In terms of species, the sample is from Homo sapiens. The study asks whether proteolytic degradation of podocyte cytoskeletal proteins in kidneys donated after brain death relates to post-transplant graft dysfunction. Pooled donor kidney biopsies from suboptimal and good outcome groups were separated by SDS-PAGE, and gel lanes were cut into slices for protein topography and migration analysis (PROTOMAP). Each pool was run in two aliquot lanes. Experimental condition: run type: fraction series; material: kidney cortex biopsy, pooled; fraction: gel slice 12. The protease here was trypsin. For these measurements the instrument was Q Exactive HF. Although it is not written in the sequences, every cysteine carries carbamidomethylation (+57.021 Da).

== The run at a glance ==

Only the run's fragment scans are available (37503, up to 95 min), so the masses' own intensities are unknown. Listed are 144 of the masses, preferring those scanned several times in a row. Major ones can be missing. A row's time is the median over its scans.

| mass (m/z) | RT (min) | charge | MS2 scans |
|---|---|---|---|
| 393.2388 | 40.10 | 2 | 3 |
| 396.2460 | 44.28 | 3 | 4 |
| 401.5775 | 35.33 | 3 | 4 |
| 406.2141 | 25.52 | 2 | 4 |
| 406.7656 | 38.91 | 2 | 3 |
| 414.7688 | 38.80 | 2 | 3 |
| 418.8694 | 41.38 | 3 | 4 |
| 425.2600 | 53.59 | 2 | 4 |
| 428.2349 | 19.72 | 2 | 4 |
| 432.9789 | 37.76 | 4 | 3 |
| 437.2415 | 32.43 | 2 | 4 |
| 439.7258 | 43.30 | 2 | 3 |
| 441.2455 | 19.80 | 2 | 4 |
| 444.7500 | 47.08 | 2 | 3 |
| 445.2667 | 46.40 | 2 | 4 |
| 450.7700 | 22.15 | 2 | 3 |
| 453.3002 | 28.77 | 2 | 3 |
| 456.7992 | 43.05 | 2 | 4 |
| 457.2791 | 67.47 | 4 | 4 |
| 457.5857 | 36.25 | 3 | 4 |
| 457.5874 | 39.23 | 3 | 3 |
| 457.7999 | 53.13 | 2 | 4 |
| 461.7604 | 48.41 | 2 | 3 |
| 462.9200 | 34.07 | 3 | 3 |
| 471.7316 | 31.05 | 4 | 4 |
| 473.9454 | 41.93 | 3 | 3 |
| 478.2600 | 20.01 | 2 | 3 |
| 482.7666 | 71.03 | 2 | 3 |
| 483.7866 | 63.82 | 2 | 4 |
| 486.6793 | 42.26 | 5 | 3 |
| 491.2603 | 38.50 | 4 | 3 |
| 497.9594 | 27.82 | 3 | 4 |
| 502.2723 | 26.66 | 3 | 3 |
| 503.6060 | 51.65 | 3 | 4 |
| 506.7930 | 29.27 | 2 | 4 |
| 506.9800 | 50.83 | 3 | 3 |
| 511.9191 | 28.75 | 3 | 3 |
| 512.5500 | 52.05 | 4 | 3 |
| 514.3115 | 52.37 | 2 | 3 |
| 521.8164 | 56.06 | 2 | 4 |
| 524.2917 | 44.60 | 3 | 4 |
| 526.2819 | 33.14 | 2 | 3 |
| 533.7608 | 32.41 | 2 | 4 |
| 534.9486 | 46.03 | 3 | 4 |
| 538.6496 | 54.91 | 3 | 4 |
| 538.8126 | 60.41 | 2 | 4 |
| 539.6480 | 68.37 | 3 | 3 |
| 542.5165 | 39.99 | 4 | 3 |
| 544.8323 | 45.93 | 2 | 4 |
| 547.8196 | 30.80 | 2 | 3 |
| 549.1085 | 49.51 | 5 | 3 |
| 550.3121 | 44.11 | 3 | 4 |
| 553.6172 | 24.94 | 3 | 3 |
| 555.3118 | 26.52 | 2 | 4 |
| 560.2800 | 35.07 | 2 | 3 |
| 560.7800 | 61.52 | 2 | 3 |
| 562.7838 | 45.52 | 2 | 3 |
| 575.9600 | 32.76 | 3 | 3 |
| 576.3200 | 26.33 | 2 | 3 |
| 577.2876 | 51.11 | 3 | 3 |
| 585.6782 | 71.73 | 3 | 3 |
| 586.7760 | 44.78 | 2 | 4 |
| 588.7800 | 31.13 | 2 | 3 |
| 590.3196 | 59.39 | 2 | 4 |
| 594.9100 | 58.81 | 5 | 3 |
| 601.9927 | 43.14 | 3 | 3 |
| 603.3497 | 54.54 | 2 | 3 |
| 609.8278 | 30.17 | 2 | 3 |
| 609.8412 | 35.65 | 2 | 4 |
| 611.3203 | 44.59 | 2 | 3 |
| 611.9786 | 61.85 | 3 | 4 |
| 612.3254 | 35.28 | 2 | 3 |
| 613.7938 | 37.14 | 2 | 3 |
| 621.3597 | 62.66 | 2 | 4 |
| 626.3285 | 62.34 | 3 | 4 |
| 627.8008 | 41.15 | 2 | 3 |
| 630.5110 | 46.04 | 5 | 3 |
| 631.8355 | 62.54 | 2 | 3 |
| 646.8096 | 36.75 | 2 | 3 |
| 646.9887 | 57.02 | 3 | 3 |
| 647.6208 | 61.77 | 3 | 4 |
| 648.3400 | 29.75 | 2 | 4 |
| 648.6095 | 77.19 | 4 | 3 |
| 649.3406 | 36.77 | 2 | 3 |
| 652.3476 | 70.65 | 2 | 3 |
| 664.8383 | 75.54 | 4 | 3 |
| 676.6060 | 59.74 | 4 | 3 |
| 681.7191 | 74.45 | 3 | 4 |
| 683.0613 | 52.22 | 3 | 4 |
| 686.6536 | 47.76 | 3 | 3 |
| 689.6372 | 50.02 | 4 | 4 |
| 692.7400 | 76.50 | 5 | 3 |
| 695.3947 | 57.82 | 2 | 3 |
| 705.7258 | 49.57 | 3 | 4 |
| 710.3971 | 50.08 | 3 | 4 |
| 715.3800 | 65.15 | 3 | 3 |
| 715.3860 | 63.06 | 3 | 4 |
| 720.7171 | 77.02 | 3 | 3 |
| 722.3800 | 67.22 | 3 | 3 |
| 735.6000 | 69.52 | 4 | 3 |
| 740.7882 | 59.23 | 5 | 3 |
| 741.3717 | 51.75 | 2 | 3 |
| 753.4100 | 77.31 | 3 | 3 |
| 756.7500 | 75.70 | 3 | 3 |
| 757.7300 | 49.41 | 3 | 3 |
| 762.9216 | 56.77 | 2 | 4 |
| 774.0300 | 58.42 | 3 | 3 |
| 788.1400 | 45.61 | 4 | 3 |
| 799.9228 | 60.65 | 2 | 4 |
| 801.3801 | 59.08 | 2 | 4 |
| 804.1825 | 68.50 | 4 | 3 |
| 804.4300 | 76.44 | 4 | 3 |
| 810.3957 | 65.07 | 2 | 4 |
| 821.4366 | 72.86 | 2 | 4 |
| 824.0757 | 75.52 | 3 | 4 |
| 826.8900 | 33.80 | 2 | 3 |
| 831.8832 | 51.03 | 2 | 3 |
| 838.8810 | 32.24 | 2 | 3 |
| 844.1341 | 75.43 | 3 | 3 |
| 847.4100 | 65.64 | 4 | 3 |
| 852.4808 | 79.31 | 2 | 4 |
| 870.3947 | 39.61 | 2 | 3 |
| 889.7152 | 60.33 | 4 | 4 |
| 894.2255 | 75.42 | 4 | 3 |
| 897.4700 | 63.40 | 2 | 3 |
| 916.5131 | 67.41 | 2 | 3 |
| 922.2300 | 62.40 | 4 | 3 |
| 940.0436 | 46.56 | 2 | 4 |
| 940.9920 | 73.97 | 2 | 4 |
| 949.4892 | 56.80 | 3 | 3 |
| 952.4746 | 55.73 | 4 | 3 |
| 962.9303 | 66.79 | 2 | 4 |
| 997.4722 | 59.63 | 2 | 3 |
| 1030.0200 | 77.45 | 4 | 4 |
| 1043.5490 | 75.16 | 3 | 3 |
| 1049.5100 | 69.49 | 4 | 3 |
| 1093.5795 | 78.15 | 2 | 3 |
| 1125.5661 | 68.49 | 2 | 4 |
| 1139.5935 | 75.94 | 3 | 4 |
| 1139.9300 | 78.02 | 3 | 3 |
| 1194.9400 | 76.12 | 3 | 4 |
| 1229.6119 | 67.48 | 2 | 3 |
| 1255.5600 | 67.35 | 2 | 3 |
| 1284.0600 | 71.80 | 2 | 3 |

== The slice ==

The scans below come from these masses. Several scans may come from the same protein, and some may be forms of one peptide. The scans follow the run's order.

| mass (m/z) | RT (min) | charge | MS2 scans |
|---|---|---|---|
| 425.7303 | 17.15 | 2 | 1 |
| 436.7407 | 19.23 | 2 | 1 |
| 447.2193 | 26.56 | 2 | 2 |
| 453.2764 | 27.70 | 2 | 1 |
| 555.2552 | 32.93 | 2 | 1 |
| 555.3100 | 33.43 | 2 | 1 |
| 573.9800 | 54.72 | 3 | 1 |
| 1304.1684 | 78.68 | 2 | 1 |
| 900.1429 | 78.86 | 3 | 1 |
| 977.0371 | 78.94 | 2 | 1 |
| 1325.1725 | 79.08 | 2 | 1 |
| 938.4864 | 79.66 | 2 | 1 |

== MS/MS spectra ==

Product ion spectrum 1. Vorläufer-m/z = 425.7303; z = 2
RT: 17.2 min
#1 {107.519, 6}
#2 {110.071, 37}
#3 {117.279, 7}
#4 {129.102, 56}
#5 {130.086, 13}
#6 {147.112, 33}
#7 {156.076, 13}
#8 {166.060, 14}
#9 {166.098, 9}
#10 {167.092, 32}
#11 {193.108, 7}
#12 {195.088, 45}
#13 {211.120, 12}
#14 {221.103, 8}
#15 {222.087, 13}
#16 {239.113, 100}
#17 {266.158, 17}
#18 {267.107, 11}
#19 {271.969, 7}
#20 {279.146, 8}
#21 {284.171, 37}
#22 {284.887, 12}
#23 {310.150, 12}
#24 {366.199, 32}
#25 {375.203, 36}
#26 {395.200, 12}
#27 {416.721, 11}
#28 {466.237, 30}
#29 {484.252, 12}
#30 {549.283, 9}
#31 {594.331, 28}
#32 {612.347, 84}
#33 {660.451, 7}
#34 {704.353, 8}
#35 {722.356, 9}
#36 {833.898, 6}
Peak identities: 147.112: y1; 284.171: y2; 612.347: y5; 375.203: y6^2; 239.113: b2; 310.150: b3; 129.102: y1-H2O; 130.086: y1-NH3; 395.200: y3-H2O; 594.331: y5-H2O; 366.199: y6-H2O^2; 221.103: b2-H2O; 211.120: a2; 416.721: prec-H2O^2; 267.107: int(EH); 466.237: int(HAKE); 110.071: immonium H
Likeliest peptide: THAKEHK
Assignment confidence: 85%
Other contenders: anything else, 15%

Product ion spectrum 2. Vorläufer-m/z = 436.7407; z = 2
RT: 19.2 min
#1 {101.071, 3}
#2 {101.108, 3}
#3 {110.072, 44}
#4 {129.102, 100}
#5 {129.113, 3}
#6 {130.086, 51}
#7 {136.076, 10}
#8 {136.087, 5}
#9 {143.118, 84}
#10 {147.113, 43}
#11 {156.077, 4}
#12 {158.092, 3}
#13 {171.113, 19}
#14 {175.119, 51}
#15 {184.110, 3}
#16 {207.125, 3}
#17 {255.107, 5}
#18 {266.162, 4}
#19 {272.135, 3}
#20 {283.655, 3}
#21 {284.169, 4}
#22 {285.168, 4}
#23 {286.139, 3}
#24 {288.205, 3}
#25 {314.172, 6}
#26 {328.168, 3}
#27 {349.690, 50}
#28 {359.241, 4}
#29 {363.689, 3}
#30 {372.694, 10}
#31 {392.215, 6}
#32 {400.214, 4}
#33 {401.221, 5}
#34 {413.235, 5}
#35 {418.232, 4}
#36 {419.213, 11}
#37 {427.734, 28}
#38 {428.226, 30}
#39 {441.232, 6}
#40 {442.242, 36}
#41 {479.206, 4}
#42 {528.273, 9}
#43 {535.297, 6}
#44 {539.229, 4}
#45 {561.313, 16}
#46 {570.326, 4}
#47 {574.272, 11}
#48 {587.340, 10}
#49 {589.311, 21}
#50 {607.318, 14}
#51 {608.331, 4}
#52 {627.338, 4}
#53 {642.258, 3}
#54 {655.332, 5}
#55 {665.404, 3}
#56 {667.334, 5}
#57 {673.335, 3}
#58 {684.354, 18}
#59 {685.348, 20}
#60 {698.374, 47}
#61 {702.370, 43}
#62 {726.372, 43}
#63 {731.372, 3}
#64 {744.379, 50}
Peak identities: 147.113: y1; 284.169: y2; 587.340: y4; 702.370: y5; 401.221: y6^2; 171.113: b2; 286.139: b3; 442.242: b4; 589.311: b5; 726.372: b6; 363.689: b6^2; 129.102: y1-H2O; 130.086: y1-NH3; 266.162: y2-H2O; 684.354: y5-H2O; 685.348: y5-NH3; 392.215: y6-H2O^2; 143.118: a2; 561.313: a5; 698.374: a6; 427.734: prec-H2O^2; 428.226: prec-NH3^2; 272.135: int(DR); 101.108: immonium K; 110.072: immonium H; 129.113: immonium R
Likeliest peptide: AVDRFHK
Assignment confidence: 99%
Other contenders: nothing close

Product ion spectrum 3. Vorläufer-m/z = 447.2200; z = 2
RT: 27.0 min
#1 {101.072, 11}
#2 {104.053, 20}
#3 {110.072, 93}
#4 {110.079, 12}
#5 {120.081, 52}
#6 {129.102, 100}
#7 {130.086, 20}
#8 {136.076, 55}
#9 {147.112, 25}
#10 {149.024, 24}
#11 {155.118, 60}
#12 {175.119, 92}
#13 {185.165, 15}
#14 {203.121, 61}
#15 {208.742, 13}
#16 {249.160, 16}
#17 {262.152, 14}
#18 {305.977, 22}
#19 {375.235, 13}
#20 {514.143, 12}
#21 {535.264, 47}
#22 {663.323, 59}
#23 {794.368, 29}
Peak identities: 175.119: y1; 262.152: y2; 375.235: y3; 535.264: y4; 663.323: y5; 794.368: y6; 203.121: a2; 101.072: immonium Q; 104.053: immonium M
Likeliest peptide: VMQCLSR
Assignment confidence: 99%
Other contenders: nothing close

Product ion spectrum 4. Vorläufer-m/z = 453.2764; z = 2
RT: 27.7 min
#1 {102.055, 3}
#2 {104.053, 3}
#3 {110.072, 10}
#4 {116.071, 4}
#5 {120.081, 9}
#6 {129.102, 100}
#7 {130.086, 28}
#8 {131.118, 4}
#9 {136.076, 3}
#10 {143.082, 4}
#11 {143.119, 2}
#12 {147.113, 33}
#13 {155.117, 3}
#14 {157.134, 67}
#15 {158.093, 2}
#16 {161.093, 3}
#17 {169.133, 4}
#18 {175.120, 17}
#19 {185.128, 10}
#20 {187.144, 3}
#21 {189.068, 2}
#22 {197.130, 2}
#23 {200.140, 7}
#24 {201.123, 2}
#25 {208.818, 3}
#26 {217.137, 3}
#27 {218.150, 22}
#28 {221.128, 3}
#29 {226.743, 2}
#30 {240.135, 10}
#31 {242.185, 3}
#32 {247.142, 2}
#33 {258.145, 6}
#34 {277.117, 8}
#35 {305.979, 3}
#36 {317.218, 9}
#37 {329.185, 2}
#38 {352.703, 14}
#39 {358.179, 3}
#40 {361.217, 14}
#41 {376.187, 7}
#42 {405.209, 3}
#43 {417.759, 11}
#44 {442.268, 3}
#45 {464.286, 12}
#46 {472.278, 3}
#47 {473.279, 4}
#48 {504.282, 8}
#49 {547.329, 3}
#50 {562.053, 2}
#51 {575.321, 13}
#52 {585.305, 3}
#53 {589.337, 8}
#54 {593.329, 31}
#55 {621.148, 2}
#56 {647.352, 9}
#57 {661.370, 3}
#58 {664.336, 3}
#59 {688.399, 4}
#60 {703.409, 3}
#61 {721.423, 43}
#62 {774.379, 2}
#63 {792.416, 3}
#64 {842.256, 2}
Peak identities: 147.113: y1; 218.150: y2; 317.218: y3; 464.286: y4; 593.329: y5; 721.423: y6; 361.217: y6^2; 417.759: y7^2; 185.128: b2; 442.268: b4; 589.337: b5; 688.399: b6; 129.102: y1-H2O; 130.086: y1-NH3; 200.140: y2-H2O; 201.123: y2-NH3; 575.321: y5-H2O; 703.409: y6-H2O; 352.703: y6-NH3^2; 157.134: a2; 240.135: int(KE-H2O); 242.185: int(LK); 247.142: int(FV); 258.145: int(KE); 277.117: int(EF); 376.187: int(EFV); 504.282: int(KEFV); 102.055: immonium E; 120.081: immonium F
Likeliest peptide: ALKEFVAK
Assignment confidence: 99%
Other contenders: nothing close

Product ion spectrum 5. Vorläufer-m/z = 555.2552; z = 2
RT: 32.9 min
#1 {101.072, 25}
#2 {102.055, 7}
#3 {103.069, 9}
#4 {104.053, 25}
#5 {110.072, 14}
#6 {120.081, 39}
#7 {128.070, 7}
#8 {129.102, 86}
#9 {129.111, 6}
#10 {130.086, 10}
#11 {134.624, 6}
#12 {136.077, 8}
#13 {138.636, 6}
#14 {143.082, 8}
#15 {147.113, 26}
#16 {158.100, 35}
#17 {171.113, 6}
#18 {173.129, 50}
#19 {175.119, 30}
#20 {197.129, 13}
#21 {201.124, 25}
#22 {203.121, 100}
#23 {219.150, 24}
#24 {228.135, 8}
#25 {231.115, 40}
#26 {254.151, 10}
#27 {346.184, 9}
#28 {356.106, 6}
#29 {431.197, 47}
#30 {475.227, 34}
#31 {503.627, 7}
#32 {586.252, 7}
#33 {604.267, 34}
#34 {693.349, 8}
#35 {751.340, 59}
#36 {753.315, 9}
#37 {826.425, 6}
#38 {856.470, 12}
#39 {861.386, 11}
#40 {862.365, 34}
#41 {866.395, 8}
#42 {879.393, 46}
Peak identities: 175.119: y1; 346.184: y3; 475.227: y4; 604.267: y5; 751.340: y6; 879.393: y7; 231.115: b2; 586.252: y5-H2O; 861.386: y7-H2O; 862.365: y7-NH3; 431.197: y7-H2O^2; 203.121: a2; 228.135: int(VQ); 101.072: immonium Q; 102.055: immonium E; 104.053: immonium M; 120.081: immonium F
Likeliest peptide: MVQFEENGR
Assignment confidence: 99%
Other contenders: nothing close

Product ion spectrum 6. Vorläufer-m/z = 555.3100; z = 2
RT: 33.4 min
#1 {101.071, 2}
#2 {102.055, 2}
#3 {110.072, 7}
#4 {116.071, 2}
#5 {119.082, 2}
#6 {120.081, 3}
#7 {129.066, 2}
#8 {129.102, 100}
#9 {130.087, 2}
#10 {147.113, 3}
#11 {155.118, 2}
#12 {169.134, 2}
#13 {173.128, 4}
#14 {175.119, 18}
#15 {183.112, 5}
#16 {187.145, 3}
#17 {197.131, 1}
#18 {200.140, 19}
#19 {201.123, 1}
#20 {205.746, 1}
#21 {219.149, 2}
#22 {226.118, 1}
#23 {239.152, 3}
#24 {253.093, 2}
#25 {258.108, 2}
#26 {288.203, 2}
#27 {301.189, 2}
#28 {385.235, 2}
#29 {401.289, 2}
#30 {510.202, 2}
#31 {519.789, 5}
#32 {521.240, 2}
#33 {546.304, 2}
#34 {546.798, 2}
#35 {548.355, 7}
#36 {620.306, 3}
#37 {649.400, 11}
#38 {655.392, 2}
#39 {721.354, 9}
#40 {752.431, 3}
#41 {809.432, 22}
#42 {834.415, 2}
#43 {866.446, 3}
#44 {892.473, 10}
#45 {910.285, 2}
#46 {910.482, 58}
Peak identities: 175.119: y1; 288.203: y2; 401.289: y3; 548.355: y4; 649.400: y5; 809.432: y6; 910.482: y7; 519.789: y8^2; 200.140: b2; 301.189: b3; 892.473: y7-H2O; 183.112: b2-NH3; 546.304: prec-H2O^2; 546.798: prec-NH3^2; 510.202: int(TCTF); 120.081: immonium F
Likeliest peptide: AKTCTFILR
Assignment confidence: 99%
Other contenders: nothing close

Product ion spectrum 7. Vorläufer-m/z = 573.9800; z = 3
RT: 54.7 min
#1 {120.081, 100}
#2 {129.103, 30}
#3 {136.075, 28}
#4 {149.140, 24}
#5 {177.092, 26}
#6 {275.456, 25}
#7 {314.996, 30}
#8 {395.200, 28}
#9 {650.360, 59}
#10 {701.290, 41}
Peak identities: 129.103: b2^2; 650.360: b12^2
Likeliest peptide: KKMSNALAIQVDSEGK with an M+1 precursor
Assignment confidence: 30%
Other contenders: anything else, 70%

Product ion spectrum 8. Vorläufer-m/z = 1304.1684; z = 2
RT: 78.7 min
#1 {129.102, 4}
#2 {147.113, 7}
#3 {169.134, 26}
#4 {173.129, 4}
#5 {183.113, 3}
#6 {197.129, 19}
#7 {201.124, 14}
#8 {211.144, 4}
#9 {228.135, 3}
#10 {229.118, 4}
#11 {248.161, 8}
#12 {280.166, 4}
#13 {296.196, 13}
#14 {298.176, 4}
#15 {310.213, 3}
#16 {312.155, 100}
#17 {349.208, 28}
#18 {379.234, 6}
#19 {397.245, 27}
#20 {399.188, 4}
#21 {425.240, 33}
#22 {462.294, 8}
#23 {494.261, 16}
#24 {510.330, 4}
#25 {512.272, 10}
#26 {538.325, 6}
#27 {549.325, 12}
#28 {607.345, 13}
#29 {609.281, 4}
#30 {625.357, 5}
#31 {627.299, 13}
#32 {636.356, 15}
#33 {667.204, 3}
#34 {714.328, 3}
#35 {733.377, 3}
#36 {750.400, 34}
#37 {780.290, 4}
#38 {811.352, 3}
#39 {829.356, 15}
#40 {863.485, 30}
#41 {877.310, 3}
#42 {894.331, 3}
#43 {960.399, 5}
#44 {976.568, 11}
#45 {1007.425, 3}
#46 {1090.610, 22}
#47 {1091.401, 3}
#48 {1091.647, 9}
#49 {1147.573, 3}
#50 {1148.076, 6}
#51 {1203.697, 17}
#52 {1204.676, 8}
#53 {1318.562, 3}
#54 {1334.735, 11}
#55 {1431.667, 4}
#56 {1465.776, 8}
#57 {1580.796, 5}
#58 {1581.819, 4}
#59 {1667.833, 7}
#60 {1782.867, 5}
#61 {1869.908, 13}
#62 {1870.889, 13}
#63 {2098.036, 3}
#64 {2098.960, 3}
Peak identities: 147.113: y1; 248.161: y2; 349.208: y3; 462.294: y4; 549.325: y5; 636.356: y6; 750.400: y7; 863.485: y8; 976.568: y9; 1090.610: y10; 1203.697: y11; 1334.735: y12; 1465.776: y13; 1580.796: y14; 1667.833: y15; 1782.867: y16; 1869.908: y17; 1147.573: y21^2; 201.124: b2; 510.330: b5; 625.357: b6; 129.102: y1-H2O; 183.113: b2-H2O; 296.196: b3-H2O; 607.345: b6-H2O; 173.129: a2; 169.134: int(PV-CO); 197.129: int(PV); 211.144: int(IP); 228.135: int(LN); 229.118: int(DI); 280.166: int(SIP-H2O); 298.176: int(SIP); 310.213: int(IPV); 312.155: int(PVD); 397.245: int(SIPV); 425.240: int(IPVD); 512.272: int(PVDIS); 627.299: int(PVDISD); 1148.076: y21^2 M+1
Likeliest peptide: ISIPVDISDSDMMLNIINSSITTK
Assignment confidence: 99%
Other contenders: nothing close

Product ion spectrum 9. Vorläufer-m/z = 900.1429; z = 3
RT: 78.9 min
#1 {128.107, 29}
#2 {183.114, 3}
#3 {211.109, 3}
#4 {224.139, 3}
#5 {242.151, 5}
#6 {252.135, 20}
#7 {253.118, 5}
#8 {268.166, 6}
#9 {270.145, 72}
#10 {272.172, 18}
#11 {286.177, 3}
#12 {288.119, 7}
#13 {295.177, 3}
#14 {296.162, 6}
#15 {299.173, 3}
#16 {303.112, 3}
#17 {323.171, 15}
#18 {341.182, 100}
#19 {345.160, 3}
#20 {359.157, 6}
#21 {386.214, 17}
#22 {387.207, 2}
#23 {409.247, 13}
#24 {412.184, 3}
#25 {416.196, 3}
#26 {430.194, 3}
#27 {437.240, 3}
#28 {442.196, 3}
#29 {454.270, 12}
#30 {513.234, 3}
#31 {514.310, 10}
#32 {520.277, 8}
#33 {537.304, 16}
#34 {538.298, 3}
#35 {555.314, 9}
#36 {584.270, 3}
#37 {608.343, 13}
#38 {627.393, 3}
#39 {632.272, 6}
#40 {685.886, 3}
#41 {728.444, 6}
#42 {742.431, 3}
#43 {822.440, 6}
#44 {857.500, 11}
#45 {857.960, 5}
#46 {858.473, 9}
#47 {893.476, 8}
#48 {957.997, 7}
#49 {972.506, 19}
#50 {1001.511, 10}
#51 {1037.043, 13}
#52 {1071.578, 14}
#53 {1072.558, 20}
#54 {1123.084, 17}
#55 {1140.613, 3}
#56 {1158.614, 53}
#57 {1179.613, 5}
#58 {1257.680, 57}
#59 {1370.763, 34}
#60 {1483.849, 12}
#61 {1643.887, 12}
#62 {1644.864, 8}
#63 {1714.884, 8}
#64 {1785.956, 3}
Peak identities: 272.172: y2; 386.214: y3; 514.310: y4; 627.393: y5; 728.444: y6; 972.506: y8; 1071.578: y9; 1158.614: y10; 1257.680: y11; 1370.763: y12; 685.886: y12^2; 1483.849: y13; 742.431: y13^2; 1643.887: y14; 822.440: y14^2; 857.960: y15^2; 1785.956: y16; 893.476: y16^2; 957.997: y17^2; 1001.511: y18^2; 1037.043: y19^2; 1072.558: y20^2; 1123.084: y21^2; 1179.613: y22^2; 270.145: b2; 341.182: b3; 454.270: b4; 555.314: b5; 1140.613: y10-H2O; 252.135: b2-H2O; 253.118: b2-NH3; 323.171: b3-H2O; 437.240: b4-NH3; 537.304: b5-H2O; 608.343: b6-H2O; 128.107: a1; 242.151: a2; 268.166: int(ALT-H2O); 286.177: int(ALT); 288.119: int(ASE); 299.173: int(NAL); 303.112: int(AAC); 345.160: int(ACL); 359.157: int(AASE); 387.207: int(CLI); 416.196: int(AACL)
Likeliest peptide: [+42.0106]-INALTAASEAACLIVSVDETIKNPR
Assignment confidence: 75%
Other contenders: anything else, 25%

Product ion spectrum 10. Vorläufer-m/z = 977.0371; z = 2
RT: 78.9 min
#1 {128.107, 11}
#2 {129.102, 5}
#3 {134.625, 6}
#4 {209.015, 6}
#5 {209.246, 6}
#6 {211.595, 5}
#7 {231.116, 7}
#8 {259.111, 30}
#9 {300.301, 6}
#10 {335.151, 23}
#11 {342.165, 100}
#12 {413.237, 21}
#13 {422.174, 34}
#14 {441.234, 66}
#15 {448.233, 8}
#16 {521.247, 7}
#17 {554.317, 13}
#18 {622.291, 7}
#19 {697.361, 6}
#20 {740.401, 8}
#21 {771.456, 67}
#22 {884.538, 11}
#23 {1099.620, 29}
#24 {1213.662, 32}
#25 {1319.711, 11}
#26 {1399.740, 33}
Peak identities: 335.151: y2; 448.233: y3; 771.456: y6; 884.538: y7; 1099.620: y9; 1213.662: y10; 1399.740: y11; 342.165: b3; 441.234: b4; 554.317: b5; 740.401: b6; 128.107: a1; 413.237: a4
Likeliest peptide: [+42.0106]-LADVLWNSQIPLLICR
Assignment confidence: 90%
Other contenders: nothing close

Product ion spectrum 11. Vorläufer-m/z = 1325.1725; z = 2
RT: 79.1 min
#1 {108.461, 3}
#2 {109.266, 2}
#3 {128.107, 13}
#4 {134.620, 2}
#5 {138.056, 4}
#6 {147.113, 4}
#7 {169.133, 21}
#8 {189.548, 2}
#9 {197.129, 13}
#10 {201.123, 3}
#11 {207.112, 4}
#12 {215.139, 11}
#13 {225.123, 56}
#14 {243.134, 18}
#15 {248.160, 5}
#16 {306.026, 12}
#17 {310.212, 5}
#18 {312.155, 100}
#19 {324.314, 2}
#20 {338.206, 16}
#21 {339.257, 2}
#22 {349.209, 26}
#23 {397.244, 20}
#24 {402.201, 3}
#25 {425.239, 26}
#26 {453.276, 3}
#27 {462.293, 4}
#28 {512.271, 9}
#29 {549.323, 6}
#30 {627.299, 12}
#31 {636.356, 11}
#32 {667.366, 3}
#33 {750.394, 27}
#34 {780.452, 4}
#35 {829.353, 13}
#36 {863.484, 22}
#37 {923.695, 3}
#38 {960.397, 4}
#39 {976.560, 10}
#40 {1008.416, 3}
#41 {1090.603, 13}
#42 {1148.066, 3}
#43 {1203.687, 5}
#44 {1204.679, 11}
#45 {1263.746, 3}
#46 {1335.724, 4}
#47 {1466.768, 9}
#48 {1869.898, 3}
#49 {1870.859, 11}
Relative to scan 8, the neutral mass is about 42.01 Da heavier. Shared peaks include scan 8's y5, y6, y7, y8, y9, y10, y11 and y17. Moved by the same mass: that scan's b2 to 243.134, b6 to 667.366.
Peak identities: 147.113: y1; 248.160: y2; 349.209: y3; 462.293: y4; 549.323: y5; 636.356: y6; 750.394: y7; 863.484: y8; 976.560: y9; 1090.603: y10; 1203.687: y11; 1869.898: y17; 243.134: b2; 453.276: b4; 667.366: b6; 780.452: b7; 225.123: b2-H2O; 338.206: b3-H2O; 128.107: a1; 215.139: a2; 169.133: int(PV-CO); 197.129: int(PV); 201.123: int(SI); 310.212: int(IPV); 312.155: int(PVD); 397.244: int(SIPV); 402.201: int(INSS); 425.239: int(IPVD); 512.271: int(PVDIS); 627.299: int(PVDISD)
Likeliest peptide: [+42.0106]-ISIPVDISDSDMMLNIINSSITTK
Assignment confidence: 80%
Other contenders: anything else, 20%

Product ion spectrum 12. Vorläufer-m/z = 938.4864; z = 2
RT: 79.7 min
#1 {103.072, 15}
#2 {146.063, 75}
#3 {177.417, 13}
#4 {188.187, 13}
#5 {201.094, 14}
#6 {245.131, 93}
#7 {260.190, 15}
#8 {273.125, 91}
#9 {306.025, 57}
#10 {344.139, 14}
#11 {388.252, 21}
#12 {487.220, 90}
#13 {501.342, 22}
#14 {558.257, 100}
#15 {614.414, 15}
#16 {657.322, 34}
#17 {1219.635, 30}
Peak identities: 388.252: y3; 501.342: y4; 614.414: y5; 1219.635: y10; 273.125: b2; 487.220: b4; 558.257: b5; 657.322: b6; 146.063: a1; 245.131: a2
Likeliest peptide: [+26.0157]-M[+15.9949]VVDAVMMLDDLLQLK
Assignment confidence: 40%
Other contenders: anything else, 60%

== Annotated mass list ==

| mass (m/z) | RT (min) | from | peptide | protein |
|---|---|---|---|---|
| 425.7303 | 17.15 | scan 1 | THAKEHK | YME1L1 |
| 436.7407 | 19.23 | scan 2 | AVDRFHK | NAE1 |
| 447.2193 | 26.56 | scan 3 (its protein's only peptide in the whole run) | VMQCLSR | TERF2 (rests on one peptide) |
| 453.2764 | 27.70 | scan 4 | ALKEFVAK | NAE1 |
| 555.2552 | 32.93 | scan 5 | MVQFEENGR | CCT3 |
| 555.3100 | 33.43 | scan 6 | AKTCTFILR | CCT7 |
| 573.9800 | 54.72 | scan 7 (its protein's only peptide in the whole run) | KKMSNALAIQVDSEGK with an M+1 precursor (only a guess) | SNW1, if the peptide is right (rests on one peptide) |
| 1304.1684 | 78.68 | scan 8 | ISIPVDISDSDMMLNIINSSITTK | CCT3 |
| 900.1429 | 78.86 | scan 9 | [+42.0106]-INALTAASEAACLIVSVDETIKNPR (uncertain) | CCT7, if the peptide is right |
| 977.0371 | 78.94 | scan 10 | [+42.0106]-LADVLWNSQIPLLICR | NAE1 |
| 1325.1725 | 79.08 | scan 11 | [+42.0106]-ISIPVDISDSDMMLNIINSSITTK (uncertain) | CCT3, if the peptide is right |
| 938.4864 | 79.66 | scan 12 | [+26.0157]-M[+15.9949]VVDAVMMLDDLLQLK (only a guess) | CCT7, if the peptide is right |

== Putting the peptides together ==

- Scans 2, 4 and 10: 3 peptides of NEDD8-activating enzyme E1 regulatory subunit (NAE1, Q13564). These scans cover residues 139-154, 310-317 and 431-437 of its 534 residues.
- Scans 5 and 8: 2 peptides of T-complex protein 1 subunit gamma (CCT3, P49368). These scans cover residues 140-163 and 182-190 of its 545 residues. Scan 11 may belong here too.